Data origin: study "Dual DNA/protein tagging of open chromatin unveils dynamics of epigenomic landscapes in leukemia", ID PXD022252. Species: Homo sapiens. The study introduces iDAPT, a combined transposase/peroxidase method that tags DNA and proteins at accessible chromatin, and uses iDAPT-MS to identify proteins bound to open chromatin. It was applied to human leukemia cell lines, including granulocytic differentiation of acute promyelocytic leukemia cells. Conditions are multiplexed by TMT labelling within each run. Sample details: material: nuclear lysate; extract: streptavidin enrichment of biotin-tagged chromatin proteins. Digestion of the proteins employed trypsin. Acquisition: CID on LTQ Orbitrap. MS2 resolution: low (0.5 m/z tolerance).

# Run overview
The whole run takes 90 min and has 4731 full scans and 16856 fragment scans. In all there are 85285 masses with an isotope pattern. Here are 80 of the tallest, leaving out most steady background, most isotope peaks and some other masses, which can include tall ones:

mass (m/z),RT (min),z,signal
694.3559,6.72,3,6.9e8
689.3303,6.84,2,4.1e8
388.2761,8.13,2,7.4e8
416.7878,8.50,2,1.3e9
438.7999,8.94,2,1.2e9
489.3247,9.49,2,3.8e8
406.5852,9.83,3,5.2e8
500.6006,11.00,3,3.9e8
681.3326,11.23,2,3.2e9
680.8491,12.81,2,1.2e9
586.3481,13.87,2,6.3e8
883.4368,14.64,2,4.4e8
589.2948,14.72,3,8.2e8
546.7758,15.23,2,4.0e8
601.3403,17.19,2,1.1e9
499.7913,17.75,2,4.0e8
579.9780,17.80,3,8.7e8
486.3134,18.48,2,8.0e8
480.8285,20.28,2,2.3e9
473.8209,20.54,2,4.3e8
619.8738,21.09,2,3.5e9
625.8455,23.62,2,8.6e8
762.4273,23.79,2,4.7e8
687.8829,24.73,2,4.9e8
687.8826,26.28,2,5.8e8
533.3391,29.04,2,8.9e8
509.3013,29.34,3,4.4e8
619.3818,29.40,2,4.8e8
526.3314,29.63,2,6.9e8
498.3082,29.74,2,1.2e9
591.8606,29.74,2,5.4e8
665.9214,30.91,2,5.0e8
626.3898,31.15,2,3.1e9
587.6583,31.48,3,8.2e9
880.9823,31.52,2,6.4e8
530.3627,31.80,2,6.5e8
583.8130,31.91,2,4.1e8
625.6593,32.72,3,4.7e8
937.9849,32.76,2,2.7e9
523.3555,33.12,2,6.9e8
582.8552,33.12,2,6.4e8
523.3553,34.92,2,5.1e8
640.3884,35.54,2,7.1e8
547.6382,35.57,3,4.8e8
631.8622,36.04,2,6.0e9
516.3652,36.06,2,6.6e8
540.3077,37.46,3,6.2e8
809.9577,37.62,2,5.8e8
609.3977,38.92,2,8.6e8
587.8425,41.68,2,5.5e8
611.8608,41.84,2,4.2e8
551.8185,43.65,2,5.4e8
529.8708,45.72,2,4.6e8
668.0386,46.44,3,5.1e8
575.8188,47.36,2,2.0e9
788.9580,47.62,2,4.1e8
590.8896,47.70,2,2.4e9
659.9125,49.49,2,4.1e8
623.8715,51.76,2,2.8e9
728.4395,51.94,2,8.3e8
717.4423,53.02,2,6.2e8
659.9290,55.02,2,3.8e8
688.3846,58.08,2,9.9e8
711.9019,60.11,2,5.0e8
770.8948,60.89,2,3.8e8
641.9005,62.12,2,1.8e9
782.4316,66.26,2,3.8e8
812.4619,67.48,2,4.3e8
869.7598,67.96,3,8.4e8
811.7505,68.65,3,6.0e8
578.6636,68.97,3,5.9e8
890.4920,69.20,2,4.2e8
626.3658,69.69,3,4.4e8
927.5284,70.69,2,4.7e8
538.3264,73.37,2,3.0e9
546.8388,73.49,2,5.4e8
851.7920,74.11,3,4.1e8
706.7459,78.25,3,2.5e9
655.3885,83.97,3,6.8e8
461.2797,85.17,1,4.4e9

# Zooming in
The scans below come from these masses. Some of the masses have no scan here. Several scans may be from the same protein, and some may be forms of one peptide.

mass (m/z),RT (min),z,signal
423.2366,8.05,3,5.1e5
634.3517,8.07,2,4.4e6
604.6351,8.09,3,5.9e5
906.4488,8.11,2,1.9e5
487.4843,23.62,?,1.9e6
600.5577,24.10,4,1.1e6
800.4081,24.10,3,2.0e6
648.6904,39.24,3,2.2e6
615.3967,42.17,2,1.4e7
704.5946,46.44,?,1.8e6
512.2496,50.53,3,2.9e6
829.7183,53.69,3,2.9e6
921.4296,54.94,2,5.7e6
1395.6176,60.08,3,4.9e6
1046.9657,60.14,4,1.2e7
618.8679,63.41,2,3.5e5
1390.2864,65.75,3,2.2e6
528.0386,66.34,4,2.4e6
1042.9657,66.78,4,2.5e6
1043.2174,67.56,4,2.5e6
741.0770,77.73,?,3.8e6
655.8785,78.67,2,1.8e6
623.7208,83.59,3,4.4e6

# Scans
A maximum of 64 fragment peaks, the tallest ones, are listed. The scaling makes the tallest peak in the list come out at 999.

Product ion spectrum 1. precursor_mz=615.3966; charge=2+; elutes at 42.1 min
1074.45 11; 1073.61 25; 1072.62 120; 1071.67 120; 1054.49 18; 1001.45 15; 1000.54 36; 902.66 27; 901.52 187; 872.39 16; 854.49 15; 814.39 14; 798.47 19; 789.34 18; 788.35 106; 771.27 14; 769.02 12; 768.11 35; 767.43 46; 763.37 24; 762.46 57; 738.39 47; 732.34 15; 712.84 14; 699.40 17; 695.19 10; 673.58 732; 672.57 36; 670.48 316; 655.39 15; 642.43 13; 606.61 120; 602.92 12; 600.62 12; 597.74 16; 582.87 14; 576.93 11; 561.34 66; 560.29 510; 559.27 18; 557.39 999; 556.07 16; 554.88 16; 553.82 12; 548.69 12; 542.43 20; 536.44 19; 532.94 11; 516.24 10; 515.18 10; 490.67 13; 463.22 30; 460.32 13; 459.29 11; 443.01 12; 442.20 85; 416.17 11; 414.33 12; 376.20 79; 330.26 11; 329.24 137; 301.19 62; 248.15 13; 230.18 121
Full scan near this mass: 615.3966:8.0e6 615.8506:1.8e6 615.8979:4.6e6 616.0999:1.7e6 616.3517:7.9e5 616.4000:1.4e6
Matched peaks: 376.20 [y1 +K(tmt)], 463.22 [y2 +S], 560.29 [y3 +P], 673.58 [y4 +I], 788.35 [y5 +D], 901.52 [y6 +L], 329.24 [b1 +(tmt)-V], 442.20 [b2 +L], 557.39 [b3 +D], 670.48 [b4 +I], 767.43 [b5 +P], 301.19 [a1], 606.61 [precursor-H2O^2], 443.01 [b2 13C], 561.34 [y3 13C], 789.34 [y5 13C], 902.66 [y6 13C]
Top candidate: (tmt)-VLDIPSK(tmt) 0.99

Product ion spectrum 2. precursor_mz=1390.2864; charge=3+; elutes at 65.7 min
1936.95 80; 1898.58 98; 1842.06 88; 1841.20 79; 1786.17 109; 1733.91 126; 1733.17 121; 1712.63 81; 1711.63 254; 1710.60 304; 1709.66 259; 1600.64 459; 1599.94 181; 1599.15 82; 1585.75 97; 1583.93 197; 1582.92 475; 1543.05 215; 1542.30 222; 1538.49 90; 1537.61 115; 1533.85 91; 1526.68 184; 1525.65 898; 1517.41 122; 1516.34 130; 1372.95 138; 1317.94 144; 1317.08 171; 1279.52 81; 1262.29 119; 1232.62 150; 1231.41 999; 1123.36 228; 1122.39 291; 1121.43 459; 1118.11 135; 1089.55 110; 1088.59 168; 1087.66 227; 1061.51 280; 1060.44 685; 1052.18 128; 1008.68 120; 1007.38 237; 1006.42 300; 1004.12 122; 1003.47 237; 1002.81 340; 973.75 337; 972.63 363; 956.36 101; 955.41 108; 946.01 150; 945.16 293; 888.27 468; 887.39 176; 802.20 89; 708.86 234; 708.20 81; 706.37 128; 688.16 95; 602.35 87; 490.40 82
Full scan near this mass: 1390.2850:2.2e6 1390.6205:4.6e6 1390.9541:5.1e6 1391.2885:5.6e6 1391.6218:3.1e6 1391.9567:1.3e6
Matched peaks: 602.35 [y3 +LIK(tmt)], 972.63 [y6 +QLE], 1087.66 [y7 +D], 887.39 [y13^2], 945.16 [y14^2 +D], 1002.81 [y15^2 +D], 1060.44 [y16^2 +D], 1317.08 [y21^2], 706.37 [b4], 1006.42 [b8], 1121.43 [b9 +D], 1279.52 [b11 +SA], 1537.61 [b13 +EE], 1709.66 [b15 +GD], 1599.15 [b28^2], 1841.20 [b32^2], 1710.60 [b30-H2O^2], 1007.38 [b8 13C], 1088.59 [y7 13C], 1122.39 [b9 13C], 1538.49 [b13 13C]
Top candidate: (tmt)-MESEGGADDSAEEGDLLDDDDNEDRGDDQLELIK(tmt) 0.90

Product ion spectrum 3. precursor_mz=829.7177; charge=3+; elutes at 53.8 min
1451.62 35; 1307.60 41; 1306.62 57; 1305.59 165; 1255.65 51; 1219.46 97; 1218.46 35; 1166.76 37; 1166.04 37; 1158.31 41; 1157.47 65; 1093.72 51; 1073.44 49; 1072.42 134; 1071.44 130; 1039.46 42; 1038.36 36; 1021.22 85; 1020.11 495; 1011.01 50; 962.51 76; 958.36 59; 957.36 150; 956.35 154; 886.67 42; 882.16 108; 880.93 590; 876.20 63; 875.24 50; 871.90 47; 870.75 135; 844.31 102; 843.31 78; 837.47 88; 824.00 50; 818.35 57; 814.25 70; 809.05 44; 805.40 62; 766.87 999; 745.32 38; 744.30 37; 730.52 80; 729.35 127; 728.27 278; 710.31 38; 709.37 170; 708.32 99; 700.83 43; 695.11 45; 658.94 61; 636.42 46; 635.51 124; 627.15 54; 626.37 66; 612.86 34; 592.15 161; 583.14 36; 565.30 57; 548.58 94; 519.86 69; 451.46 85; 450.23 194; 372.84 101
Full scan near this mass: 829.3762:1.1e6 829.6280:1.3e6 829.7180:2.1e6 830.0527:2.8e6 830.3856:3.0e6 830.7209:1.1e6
Matched peaks: 450.23 [y3 +FQR], 565.30 [y4 +D], 728.27 [y5 +Y], 843.31 [y6 +D], 956.35 [y7 +L], 1071.44 [y8 +D], 1218.46 [y9 +F], 1305.59 [y10 +S], 744.30 [b5], 372.84 [b5^2], 1038.36 [b7 +MY], 519.86 [b7^2], 548.58 [b8^2 +G], 592.15 [b9^2 +S], 635.51 [b10^2 +S], 626.37 [b10-H2O^2], 729.35 [y5 13C], 1306.62 [y10 13C]
Top candidate: (tmt)-RSAAEMYGSSFDLDYDFQR 0.99

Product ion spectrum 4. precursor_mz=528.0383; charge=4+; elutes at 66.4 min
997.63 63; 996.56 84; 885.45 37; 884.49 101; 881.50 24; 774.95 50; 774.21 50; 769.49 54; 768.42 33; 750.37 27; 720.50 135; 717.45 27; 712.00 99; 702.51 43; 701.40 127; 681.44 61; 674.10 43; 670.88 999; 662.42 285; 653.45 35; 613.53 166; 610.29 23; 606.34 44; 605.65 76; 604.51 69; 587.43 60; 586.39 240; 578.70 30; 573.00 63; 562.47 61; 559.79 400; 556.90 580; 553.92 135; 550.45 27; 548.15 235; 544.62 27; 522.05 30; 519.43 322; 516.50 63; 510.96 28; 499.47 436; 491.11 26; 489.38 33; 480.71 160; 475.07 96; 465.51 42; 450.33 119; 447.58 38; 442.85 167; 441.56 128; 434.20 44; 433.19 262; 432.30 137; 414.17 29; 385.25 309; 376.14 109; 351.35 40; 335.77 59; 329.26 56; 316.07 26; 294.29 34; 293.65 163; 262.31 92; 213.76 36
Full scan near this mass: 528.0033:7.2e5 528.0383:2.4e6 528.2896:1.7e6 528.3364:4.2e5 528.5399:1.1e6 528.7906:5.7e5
Matched peaks: 376.14 [y1 +K(tmt)], 433.19 [y2 +G], 450.33 [y6^2], 556.90 [y8^2 +NV], 613.53 [y9^2 +L], 670.88 [y10^2 +D], 720.50 [y11^2 +V], 329.26 [b1 +(tmt)-V], 262.31 [b3^2 +PP], 769.49 [b5 +FV], 385.25 [b5^2], 884.49 [b6 +D], 442.85 [b6^2], 499.47 [b7^2 +L], 434.20 [y2 13C], 885.45 [b6 13C]
Top candidate: (tmt)-VPPFVDLNVNSNEGK(tmt), carrying a sodium ion in place of a proton (+21.982 Da) at an undetermined site 0.90

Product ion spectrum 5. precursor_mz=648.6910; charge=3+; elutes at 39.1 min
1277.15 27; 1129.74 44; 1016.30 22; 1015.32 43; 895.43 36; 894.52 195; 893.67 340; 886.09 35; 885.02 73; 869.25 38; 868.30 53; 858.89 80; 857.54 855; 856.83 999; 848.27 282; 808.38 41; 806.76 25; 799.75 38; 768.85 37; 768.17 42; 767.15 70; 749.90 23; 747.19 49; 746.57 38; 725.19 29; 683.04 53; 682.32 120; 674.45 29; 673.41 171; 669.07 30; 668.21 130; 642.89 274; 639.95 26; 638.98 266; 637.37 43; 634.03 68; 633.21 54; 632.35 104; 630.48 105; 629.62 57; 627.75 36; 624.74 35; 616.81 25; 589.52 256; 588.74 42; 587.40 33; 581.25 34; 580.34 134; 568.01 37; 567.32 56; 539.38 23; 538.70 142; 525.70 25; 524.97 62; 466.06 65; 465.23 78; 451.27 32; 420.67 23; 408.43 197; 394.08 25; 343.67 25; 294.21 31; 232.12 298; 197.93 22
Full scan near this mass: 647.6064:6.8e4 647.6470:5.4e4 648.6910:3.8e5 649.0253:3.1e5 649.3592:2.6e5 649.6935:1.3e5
Matched peaks: 232.12 [y2 +GR], 668.21 [y6], 868.30 [y8 +TV], 1015.32 [y9 +F], 587.40 [b1 +(tmt)-K(tmt)], 294.21 [b1^2], 408.43 [b3^2 +VE], 465.23 [b4^2 +N], 538.70 [b5^2 +F], 589.52 [b6^2 +T], 638.98 [b7^2 +V], 682.32 [b8^2 +S], 856.83 [b11^2 +FSD], 580.34 [b6-H2O^2], 673.41 [b8-H2O^2], 848.27 [b11-H2O^2 or b11-NH3^2], 642.89 [precursor-H2O^3], 669.07 [y6 13C], 869.25 [y8 13C], 1016.30 [y9 13C]
Top candidate: (tmt)-K(tmt)VENFTVSFSDGR 0.99

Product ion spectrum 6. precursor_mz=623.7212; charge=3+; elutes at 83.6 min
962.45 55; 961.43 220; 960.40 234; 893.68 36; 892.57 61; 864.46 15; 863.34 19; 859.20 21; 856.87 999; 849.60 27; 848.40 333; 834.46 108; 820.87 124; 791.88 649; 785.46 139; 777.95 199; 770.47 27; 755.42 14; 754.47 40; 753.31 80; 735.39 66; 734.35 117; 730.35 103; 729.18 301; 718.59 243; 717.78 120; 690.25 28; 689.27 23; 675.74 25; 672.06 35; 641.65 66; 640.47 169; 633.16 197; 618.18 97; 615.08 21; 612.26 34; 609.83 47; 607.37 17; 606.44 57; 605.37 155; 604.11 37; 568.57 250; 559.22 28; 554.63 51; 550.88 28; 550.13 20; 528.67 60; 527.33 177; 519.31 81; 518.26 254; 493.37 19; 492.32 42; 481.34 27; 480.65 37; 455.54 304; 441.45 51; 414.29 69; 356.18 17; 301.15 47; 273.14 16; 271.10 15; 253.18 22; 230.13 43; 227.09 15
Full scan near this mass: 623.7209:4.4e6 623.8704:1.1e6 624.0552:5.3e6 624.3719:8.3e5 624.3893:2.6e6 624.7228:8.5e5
Matched peaks: 492.32 [y4], 605.37 [y5 +L], 734.35 [y6 +E], 863.34 [y7 +E], 960.40 [y8 +P], 672.06 [y11^2 +ILR], 785.46 [y13^2 +LL], 301.15 [b1 +(tmt)-A], 414.29 [b2 +L], 527.33 [b3 +L], 640.47 [b4 +I], 455.54 [b6^2 +LR], 568.57 [b8^2 +PE], 633.16 [b9^2 +E], 717.78 [b11^2 +LG], 791.88 [b12^2 +F], 848.40 [b13^2 +L], 892.57 [b6-NH3], 493.37 [y4 13C], 606.44 [y5 13C], 641.65 [b4 13C], 893.68 [b6-NH3 13C]
Top candidate: (tmt)-ALLILRPEELGFLR 0.99

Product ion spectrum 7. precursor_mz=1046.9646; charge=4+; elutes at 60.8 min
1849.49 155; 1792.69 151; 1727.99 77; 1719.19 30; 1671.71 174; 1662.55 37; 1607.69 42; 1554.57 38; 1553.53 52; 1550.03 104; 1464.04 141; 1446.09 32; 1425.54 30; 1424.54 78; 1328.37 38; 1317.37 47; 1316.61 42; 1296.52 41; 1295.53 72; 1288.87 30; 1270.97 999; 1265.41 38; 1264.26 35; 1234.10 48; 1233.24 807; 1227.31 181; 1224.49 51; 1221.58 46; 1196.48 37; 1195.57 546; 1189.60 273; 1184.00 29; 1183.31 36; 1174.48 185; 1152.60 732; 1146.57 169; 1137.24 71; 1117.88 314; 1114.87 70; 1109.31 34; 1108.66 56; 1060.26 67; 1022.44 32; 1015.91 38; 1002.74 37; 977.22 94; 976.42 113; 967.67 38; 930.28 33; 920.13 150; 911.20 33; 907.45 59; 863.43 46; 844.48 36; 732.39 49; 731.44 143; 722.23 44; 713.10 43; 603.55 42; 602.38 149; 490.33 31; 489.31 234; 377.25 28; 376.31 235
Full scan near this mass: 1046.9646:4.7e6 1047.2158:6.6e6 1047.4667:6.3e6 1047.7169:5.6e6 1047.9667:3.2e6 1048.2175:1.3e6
Relative to scan 2, the neutral mass is about 15.99 Da heavier. Recurring here: scan 2's y3 and y21^2. Moved by the same mass: that scan's b4 to 722.23, b8 to 1022.44, b11 to 1295.53, b13 to 1553.53.
Matched peaks: 376.31 [y1 +K(tmt)], 489.31 [y2 +I], 602.38 [y3 +L], 731.44 [y4 +E], 844.48 [y5 +L], 1117.88 [y17^2], 1174.48 [y18^2 +L], 1316.61 [y21^2 +GDL], 1446.09 [y23^2 +EE], 1227.31 [y32^3], 722.23 [b4], 907.45 [b7 +GGA], 1022.44 [b8 +D], 1224.49 [b10 +DS], 1295.53 [b11 +A], 1424.54 [b12 +E], 1553.53 [b13 +E], 920.13 [b16^2 +GDL], 976.42 [b17^2 +L], 1464.04 [b25^2], 1550.03 [b27^2 +GD], 1792.69 [b31^2], 1108.66 [y17-H2O^2], 490.33 [y2 13C], 603.55 [y3 13C], 732.39 [y4 13C], 1296.52 [b11 13C], 1425.54 [b12 13C], 1554.57 [b13 13C]
Top candidate: (tmt)-M(ox)ESEGGADDSAEEGDLLDDDDNEDRGDDQLELIK(tmt) 0.99

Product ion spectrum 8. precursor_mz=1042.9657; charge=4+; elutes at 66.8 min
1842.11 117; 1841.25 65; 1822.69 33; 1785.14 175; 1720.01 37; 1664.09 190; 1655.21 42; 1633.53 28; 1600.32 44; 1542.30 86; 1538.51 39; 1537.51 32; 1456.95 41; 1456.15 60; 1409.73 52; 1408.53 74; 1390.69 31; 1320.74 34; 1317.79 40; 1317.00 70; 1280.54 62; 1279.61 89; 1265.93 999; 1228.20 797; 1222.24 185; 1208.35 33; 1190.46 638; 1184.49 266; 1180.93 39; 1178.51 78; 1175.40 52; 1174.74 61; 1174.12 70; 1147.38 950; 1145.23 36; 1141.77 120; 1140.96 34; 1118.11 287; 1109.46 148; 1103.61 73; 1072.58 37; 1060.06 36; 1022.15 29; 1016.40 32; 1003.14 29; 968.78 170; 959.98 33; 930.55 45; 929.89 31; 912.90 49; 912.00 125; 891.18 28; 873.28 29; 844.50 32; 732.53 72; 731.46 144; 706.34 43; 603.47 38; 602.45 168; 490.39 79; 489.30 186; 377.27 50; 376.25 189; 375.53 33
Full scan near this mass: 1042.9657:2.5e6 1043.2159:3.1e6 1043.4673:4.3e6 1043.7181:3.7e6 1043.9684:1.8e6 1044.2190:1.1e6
The same neutral mass as scan 2, at another charge. Shared peaks include scan 2's b4, b13, b32^2, y3 and y16^2.
Matched peaks: 376.25 [y1 +K(tmt)], 489.30 [y2 +I], 602.45 [y3 +L], 731.46 [y4 +E], 844.50 [y5 +L], 1060.06 [y16^2], 1174.12 [y18^2 +LD], 706.34 [b4], 1208.35 [b10], 1408.53 [b12 +AE], 1537.51 [b13 +E], 1822.69 [b16 +GDL], 912.00 [b16^2], 968.78 [b17^2 +L], 1140.96 [b20^2 +DDD], 1841.25 [b32^2], 1190.46 [b10-H2O], 377.27 [y1 13C], 490.39 [y2 13C], 603.47 [y3 13C], 732.53 [y4 13C]
Top candidate: (tmt)-MESEGGADDSAEEGDLLDDDDNEDRGDDQLELIK(tmt) 0.90

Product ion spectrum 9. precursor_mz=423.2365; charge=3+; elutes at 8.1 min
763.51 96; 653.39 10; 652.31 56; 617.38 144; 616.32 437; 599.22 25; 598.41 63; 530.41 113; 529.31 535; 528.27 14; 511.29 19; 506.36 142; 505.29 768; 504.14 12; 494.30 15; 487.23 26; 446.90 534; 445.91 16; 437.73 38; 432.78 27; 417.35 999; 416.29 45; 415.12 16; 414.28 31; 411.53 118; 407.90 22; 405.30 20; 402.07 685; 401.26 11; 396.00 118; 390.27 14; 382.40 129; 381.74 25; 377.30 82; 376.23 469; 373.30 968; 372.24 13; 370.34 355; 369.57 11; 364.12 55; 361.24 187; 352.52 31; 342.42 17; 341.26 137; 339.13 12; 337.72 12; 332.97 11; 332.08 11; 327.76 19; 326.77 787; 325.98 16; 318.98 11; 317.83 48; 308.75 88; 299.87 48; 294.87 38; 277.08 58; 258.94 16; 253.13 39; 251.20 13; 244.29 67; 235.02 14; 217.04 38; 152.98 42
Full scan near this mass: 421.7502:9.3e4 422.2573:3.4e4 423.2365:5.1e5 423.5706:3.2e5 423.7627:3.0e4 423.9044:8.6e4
Matched peaks: 376.23 [y1 +K(tmt)], 505.29 [y2 +E], 253.13 [y2^2], 652.31 [y3 +M(ox)], 326.77 [y3^2], 370.34 [y4^2 +S], 416.29 [b2 +(tmt)-GE], 529.31 [b3 +I], 616.32 [b4 +S], 308.75 [b4^2], 382.40 [b5^2 +M(ox)], 446.90 [b6^2 +E], 487.23 [y2-H2O], 361.24 [y4-H2O^2], 598.41 [b4-H2O], 373.30 [b5-H2O^2], 437.73 [b6-H2O^2], 417.35 [precursor-H2O^3], 377.30 [y1 13C], 506.36 [y2 13C], 530.41 [b3 13C], 599.22 [b4-H2O 13C], 617.38 [b4 13C], 653.39 [y3 13C]
Top candidate: (tmt)-GEISM(ox)EK(tmt) 0.98

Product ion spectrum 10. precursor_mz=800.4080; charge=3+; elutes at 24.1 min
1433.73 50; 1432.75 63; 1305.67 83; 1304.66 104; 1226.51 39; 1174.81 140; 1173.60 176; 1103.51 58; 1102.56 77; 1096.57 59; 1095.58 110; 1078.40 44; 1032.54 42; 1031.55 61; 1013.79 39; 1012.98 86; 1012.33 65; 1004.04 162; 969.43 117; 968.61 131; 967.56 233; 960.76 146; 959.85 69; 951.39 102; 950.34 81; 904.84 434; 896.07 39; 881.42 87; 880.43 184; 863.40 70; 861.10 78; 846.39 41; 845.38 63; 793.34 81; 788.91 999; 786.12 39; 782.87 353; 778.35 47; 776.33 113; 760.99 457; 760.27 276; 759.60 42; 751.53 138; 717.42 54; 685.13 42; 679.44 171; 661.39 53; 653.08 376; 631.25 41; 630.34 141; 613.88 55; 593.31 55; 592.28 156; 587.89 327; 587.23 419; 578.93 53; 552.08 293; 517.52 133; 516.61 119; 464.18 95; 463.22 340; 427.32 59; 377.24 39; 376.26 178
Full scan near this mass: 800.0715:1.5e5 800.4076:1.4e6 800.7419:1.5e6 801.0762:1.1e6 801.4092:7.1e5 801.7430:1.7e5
Matched peaks: 376.26 [y1 +K(tmt)], 463.22 [y2 +S], 592.28 [y3 +E], 679.44 [y4 +S], 793.34 [y5 +N], 880.43 [y6 +S], 967.56 [y7 +S], 1095.58 [y8 +Q], 1226.51 [y9 +M], 613.88 [y9^2], 778.35 [y13^2], 630.34 [b4], 845.38 [b6 +TN], 1031.55 [b8 +GE], 1102.56 [b9 +A], 552.08 [b9^2], 1173.60 [b10 +A], 587.23 [b10^2], 1304.66 [b11 +M], 653.08 [b11^2], 1432.75 [b12 +Q], 760.27 [b13^2 +S], 861.10 [b15^2 +SN], 904.84 [b16^2 +S], 661.39 [y4-H2O], 776.33 [y5-NH3], 863.40 [y6-NH3], 1078.40 [y8-NH3], 751.53 [b13-H2O^2], 377.24 [y1 13C], 464.18 [y2 13C], 593.31 [y3 13C], 631.25 [b4 13C], 846.39 [b6 13C], 881.42 [y6 13C], 968.61 [y7 13C], 1032.54 [b8 13C], 1096.57 [y8 13C], 1103.51 [b9 13C], 1305.67 [b11 13C], 1433.73 [b12 13C]
Top candidate: (tmt)-STVLTNGEAAMQSSNSESK(tmt) 0.99

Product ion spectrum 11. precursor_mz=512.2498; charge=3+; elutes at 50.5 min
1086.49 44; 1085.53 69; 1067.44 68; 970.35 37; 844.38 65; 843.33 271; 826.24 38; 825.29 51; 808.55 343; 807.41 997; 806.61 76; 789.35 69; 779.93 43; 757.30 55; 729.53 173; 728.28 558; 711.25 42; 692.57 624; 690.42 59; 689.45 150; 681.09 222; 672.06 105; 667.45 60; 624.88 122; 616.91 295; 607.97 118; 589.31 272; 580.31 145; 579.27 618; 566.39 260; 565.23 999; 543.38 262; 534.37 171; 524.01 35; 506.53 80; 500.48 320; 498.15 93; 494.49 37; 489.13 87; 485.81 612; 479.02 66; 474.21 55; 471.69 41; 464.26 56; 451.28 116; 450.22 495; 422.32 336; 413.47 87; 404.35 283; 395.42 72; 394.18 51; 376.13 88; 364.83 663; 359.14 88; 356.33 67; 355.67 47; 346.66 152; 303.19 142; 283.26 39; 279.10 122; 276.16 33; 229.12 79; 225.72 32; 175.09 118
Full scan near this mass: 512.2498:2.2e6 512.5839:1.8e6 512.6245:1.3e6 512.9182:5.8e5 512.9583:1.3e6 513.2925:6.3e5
Compared with scan 3, the neutral mass is about 952.40 Da lighter. Recurring here: that scan's y3, y4, y5 and y6.
Matched peaks: 175.09 [y1 +R], 303.19 [y2 +Q], 450.22 [y3 +F], 225.72 [y3^2], 565.23 [y4 +D], 283.26 [y4^2], 728.28 [y5 +Y], 364.83 [y5^2], 843.33 [y6 +D], 422.32 [y6^2], 464.26 [b2 +(tmt)-SF], 579.27 [b3 +D], 346.66 [b4^2 +L], 807.41 [b5 +D], 404.35 [b5^2], 970.35 [b6 +Y], 485.81 [b6^2], 1085.53 [b7 +D], 543.38 [b7^2], 616.91 [b8^2 +F], 681.09 [b9^2 +Q], 711.25 [y5-NH3], 355.67 [y5-H2O^2], 825.29 [y6-H2O], 789.35 [b5-H2O], 1067.44 [b7-H2O], 534.37 [b7-H2O^2], 607.97 [b8-H2O^2], 672.06 [b9-H2O^2], 451.28 [y3 13C], 566.39 [y4 13C], 580.31 [b3 13C], 808.55 [b5 13C], 844.38 [y6 13C], 1086.49 [b7 13C]
Top candidate: (tmt)-SFDLDYDFQR 0.99

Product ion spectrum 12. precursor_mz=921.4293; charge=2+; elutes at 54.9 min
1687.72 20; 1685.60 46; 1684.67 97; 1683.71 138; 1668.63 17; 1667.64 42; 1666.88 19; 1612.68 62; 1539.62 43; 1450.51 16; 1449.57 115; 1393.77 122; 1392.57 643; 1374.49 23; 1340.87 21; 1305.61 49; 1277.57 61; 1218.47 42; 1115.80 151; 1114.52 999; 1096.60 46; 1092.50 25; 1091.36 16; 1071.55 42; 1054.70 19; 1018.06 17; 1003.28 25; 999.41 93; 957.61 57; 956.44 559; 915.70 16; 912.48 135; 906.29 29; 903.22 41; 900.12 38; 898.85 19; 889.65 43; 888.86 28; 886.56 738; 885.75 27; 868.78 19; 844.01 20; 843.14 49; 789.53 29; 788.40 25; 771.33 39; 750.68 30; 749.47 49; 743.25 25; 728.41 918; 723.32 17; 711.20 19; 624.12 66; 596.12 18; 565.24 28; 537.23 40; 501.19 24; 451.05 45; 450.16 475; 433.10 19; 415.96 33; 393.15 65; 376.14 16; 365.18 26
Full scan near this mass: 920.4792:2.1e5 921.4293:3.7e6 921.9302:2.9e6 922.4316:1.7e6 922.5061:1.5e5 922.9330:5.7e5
Compared with scan 11, this peptide measures about 307.12 Da heavier. Recurring here: that scan's y4 and y5. Shifted by that mass: that scan's b2 to 771.33 (b5 here), b3 to 886.56 (b6 here), b5 to 1114.52 (b8 here), b6 to 1277.57 (b9 here).
Matched peaks: 565.24 [y4], 728.41 [y5 +Y], 956.44 [y7 +LD], 1071.55 [y8 +D], 1218.47 [y9 +F], 1305.61 [y10 +S], 1392.57 [y11 +S], 1449.57 [y12 +G], 393.15 [b1 +(tmt)-Y], 537.23 [b3 +GS], 771.33 [b5 +SF], 886.56 [b6 +D], 999.41 [b7 +L], 1114.52 [b8 +D], 1277.57 [b9 +Y], 1539.62 [b11 +DF], 1667.64 [b12 +Q], 1096.60 [b8-H2O], 365.18 [a1], 743.25 [a5], 450.16 [y3 or b2], 912.48 [precursor-H2O^2], 957.61 [y7 13C], 1450.51 [y12 13C], 1668.63 [b12 13C]
Top candidate: (tmt)-YGSSFDLDYDFQR 0.99

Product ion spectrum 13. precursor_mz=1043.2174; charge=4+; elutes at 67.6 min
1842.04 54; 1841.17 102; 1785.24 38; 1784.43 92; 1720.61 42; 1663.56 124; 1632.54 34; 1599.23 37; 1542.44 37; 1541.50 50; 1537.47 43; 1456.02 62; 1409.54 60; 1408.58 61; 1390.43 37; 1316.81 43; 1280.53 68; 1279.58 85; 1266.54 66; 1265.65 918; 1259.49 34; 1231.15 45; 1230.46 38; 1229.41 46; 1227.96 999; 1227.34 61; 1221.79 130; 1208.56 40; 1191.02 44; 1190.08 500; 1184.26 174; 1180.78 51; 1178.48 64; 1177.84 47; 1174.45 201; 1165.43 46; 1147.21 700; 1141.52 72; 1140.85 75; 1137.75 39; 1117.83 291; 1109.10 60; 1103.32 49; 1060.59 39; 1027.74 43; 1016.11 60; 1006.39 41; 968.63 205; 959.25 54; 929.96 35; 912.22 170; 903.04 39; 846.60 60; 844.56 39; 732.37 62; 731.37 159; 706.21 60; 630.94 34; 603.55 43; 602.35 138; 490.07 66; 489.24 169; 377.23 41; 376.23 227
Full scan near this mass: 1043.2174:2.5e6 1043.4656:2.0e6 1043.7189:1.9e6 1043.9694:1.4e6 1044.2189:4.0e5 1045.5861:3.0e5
Matched peaks: 376.23 [y1 +K(tmt)], 489.24 [y2 +I], 602.35 [y3 +L], 731.37 [y4 +E], 844.56 [y5 +L], 1259.49 [y9], 1117.83 [y17^2], 1174.45 [y18^2 +L], 1316.81 [y21^2 +GDL], 706.21 [b4], 1006.39 [b8], 1408.58 [b12], 1537.47 [b13 +E], 968.63 [b17^2], 1140.85 [b20^2 +DDD], 1456.02 [b25^2], 1541.50 [b27^2 +GD], 1599.23 [b28^2 +D], 1663.56 [b29^2 +Q], 1784.43 [b31^2 +LE], 1841.17 [b32^2 +L], 1103.32 [b9-H2O], 1390.43 [b12-H2O], 1279.58 [b11 or y20-NH3^2], 377.23 [y1 13C], 732.37 [y4 13C], 1409.54 [b12 13C]
Top candidate: (tmt)-MESEGGADDSAEEGDLLDDDDNEDRGDDQLELIK(tmt) at M+1 0.75; alternatively (tmt)-MESEGGADDSAEEGDLLDDDDN(deam)EDRGDDQLELIK(tmt) 0.10

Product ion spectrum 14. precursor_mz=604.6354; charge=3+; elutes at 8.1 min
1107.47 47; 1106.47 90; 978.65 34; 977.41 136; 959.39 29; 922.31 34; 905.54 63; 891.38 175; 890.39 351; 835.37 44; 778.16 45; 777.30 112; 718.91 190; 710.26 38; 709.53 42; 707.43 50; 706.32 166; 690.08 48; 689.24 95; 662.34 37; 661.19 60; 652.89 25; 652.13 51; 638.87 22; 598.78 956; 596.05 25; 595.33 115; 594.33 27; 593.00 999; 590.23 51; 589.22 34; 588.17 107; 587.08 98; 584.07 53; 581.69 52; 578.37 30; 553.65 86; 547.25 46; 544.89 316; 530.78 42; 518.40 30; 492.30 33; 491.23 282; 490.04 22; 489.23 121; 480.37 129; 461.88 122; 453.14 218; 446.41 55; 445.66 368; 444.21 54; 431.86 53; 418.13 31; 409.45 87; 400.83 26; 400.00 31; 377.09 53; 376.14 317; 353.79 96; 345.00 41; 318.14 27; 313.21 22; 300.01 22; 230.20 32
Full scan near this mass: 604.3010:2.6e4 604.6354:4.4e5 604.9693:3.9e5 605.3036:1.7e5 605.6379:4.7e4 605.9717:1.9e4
Matched peaks: 376.14 [y1 +K(tmt)], 491.23 [y2 +D], 706.32 [y4 +TN], 353.79 [y4^2], 835.37 [y5 +E], 461.88 [y6^2 +S], 518.40 [y7^2 +I], 777.30 [b5], 890.39 [b6 +I], 445.66 [b6^2], 977.41 [b7 +S], 489.23 [b7^2], 1106.47 [b8 +E], 553.65 [b8^2], 718.91 [b11^2 +TND], 689.24 [y4-NH3], 959.39 [b7-H2O], 480.37 [b7-H2O^2], 544.89 [b8-H2O^2], 595.33 [b9-H2O^2], 453.14 [y6-NH3^2 or y6-H2O^2], 598.78 [precursor-H2O^3], 377.09 [y1 13C], 492.30 [y2 13C], 690.08 [y4-NH3 13C], 707.43 [y4 13C], 778.16 [b5 13C], 891.38 [b6 13C], 1107.47 [b8 13C]
Top candidate: (tmt)-ESSEDISETNDK(tmt) 0.99

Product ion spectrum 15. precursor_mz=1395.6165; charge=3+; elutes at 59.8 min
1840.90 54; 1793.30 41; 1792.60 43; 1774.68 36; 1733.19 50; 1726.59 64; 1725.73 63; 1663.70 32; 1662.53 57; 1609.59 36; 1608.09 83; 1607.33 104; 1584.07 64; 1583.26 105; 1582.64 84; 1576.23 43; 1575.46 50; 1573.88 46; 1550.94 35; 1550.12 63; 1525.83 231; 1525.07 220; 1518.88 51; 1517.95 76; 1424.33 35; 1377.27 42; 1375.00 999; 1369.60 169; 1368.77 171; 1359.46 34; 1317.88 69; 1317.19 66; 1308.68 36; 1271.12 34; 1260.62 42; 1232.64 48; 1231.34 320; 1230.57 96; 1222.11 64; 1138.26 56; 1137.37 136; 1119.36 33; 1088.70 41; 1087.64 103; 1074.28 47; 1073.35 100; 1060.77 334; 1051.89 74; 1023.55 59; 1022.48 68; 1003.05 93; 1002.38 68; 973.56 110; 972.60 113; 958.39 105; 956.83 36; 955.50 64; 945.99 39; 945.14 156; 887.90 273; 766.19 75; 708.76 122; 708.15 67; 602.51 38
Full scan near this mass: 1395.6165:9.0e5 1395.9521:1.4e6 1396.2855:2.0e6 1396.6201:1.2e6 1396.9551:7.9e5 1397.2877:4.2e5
Compared with scan 2, this peptide measures about 15.99 Da heavier. Recurring here: that scan's y3, y6, y7 and y14^2. Shifted by that mass, divided by the ion's charge: scan 2's b8 to 1022.48, b9 to 1137.37, b15 to 1725.73, b28^2 to 1607.33.
Matched peaks: 602.51 [y3 +LIK(tmt)], 972.60 [y6 +QLE], 1087.64 [y7 +D], 708.76 [y10^2 +RGD], 887.90 [y13^2 +NED], 945.14 [y14^2 +D], 1230.57 [y19^2], 1525.07 [y25^2], 1022.48 [b8], 1137.37 [b9 +D], 1725.73 [b15], 1607.33 [b28^2], 955.50 [y6-NH3], 1119.36 [b9-H2O], 1582.64 [y26^2 or a14], 1088.70 [y7 13C], 1138.26 [b9 13C], 1726.59 [b15 13C]
Top candidate: (tmt)-M(ox)ESEGGADDSAEEGDLLDDDDNEDRGDDQLELIK(tmt) 0.90

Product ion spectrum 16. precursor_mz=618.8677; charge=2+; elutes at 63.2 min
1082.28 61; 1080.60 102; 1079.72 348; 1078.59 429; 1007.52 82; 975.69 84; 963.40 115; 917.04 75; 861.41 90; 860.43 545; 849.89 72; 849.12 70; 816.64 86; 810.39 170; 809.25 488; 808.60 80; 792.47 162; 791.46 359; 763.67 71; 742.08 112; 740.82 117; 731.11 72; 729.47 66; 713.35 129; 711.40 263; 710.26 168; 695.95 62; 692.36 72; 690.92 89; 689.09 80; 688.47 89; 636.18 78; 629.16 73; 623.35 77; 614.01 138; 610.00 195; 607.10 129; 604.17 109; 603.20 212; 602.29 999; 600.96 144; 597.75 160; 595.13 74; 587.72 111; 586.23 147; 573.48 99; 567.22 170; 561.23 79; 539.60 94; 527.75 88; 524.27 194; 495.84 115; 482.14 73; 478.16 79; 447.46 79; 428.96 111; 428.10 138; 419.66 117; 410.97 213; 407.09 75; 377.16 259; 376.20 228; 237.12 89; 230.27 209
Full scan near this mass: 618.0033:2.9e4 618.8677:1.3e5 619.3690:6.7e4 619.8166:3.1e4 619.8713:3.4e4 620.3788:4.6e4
Matched peaks: 428.10 [y4], 713.35 [y7 +VSV], 860.43 [y8 +F], 377.16 [b1 +(tmt)-F], 524.27 [b2 +F], 623.35 [b3 +V], 710.26 [b4 +S], 809.25 [b5 +V], 963.40 [b7 +PG], 692.36 [b4-H2O], 791.46 [b5-H2O], 595.13 [a3], 610.00 [precursor-H2O^2], 792.47 [b5-H2O 13C], 810.39 [b5 13C], 861.41 [y8 13C]
Top candidate: (tmt)-FFVSVPGVR 0.99

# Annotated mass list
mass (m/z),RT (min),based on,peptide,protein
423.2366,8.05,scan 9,(tmt)-GEISM(ox)EK(tmt),MFAP1
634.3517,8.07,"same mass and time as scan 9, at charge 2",(tmt)-GEISM(ox)EK(tmt),MFAP1
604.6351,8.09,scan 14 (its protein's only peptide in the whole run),(tmt)-ESSEDISETNDK(tmt),RTN3 (rests on one peptide)
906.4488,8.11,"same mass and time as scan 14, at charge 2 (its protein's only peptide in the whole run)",(tmt)-ESSEDISETNDK(tmt),RTN3 (rests on one peptide)
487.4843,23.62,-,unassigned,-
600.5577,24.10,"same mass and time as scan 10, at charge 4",(tmt)-STVLTNGEAAMQSSNSESK(tmt),DDX18
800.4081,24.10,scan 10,(tmt)-STVLTNGEAAMQSSNSESK(tmt),DDX18
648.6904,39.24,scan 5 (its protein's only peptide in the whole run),(tmt)-K(tmt)VENFTVSFSDGR,ASPM (rests on one peptide)
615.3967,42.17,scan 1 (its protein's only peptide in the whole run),(tmt)-VLDIPSK(tmt),KDM5A (rests on one peptide)
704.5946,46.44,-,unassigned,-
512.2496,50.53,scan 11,(tmt)-SFDLDYDFQR,HNRNPC
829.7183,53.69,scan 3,(tmt)-RSAAEMYGSSFDLDYDFQR,a variant or close relative of HNRNPC
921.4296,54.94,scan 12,(tmt)-YGSSFDLDYDFQR,a variant or close relative of HNRNPC
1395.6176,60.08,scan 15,(tmt)-M(ox)ESEGGADDSAEEGDLLDDDDNEDRGDDQLELIK(tmt),HNRNPC
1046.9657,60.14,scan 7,(tmt)-M(ox)ESEGGADDSAEEGDLLDDDDNEDRGDDQLELIK(tmt),HNRNPC
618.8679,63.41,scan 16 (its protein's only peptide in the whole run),(tmt)-FFVSVPGVR,ZNF669 (rests on one peptide)
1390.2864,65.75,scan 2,(tmt)-MESEGGADDSAEEGDLLDDDDNEDRGDDQLELIK(tmt),HNRNPC
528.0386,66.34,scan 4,(tmt)-VPPFVDLNVNSNEGK(tmt) with a sodium ion in place of a proton (+21.982 Da); the site is not settled,DDX18
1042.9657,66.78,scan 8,(tmt)-MESEGGADDSAEEGDLLDDDDNEDRGDDQLELIK(tmt),HNRNPC
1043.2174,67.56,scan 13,(tmt)-MESEGGADDSAEEGDLLDDDDNEDRGDDQLELIK(tmt) at M+1 (uncertain),HNRNPC
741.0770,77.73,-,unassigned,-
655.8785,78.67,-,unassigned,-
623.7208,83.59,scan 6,(tmt)-ALLILRPEELGFLR,DDX18

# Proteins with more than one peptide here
- Scans 2, 3, 7, 8, 11, 12, 13 and 15: 4 peptides of Heterogeneous nuclear ribonucleoproteins C1/C2 (HNRNPC, P07910) or of its close relatives.
- Scans 4, 6 and 10: 3 peptides of ATP-dependent RNA helicase DDX18 (DDX18, Q9NVP1). These scans cover residues 90-108, 526-539 and 617-631 of its 670 residues.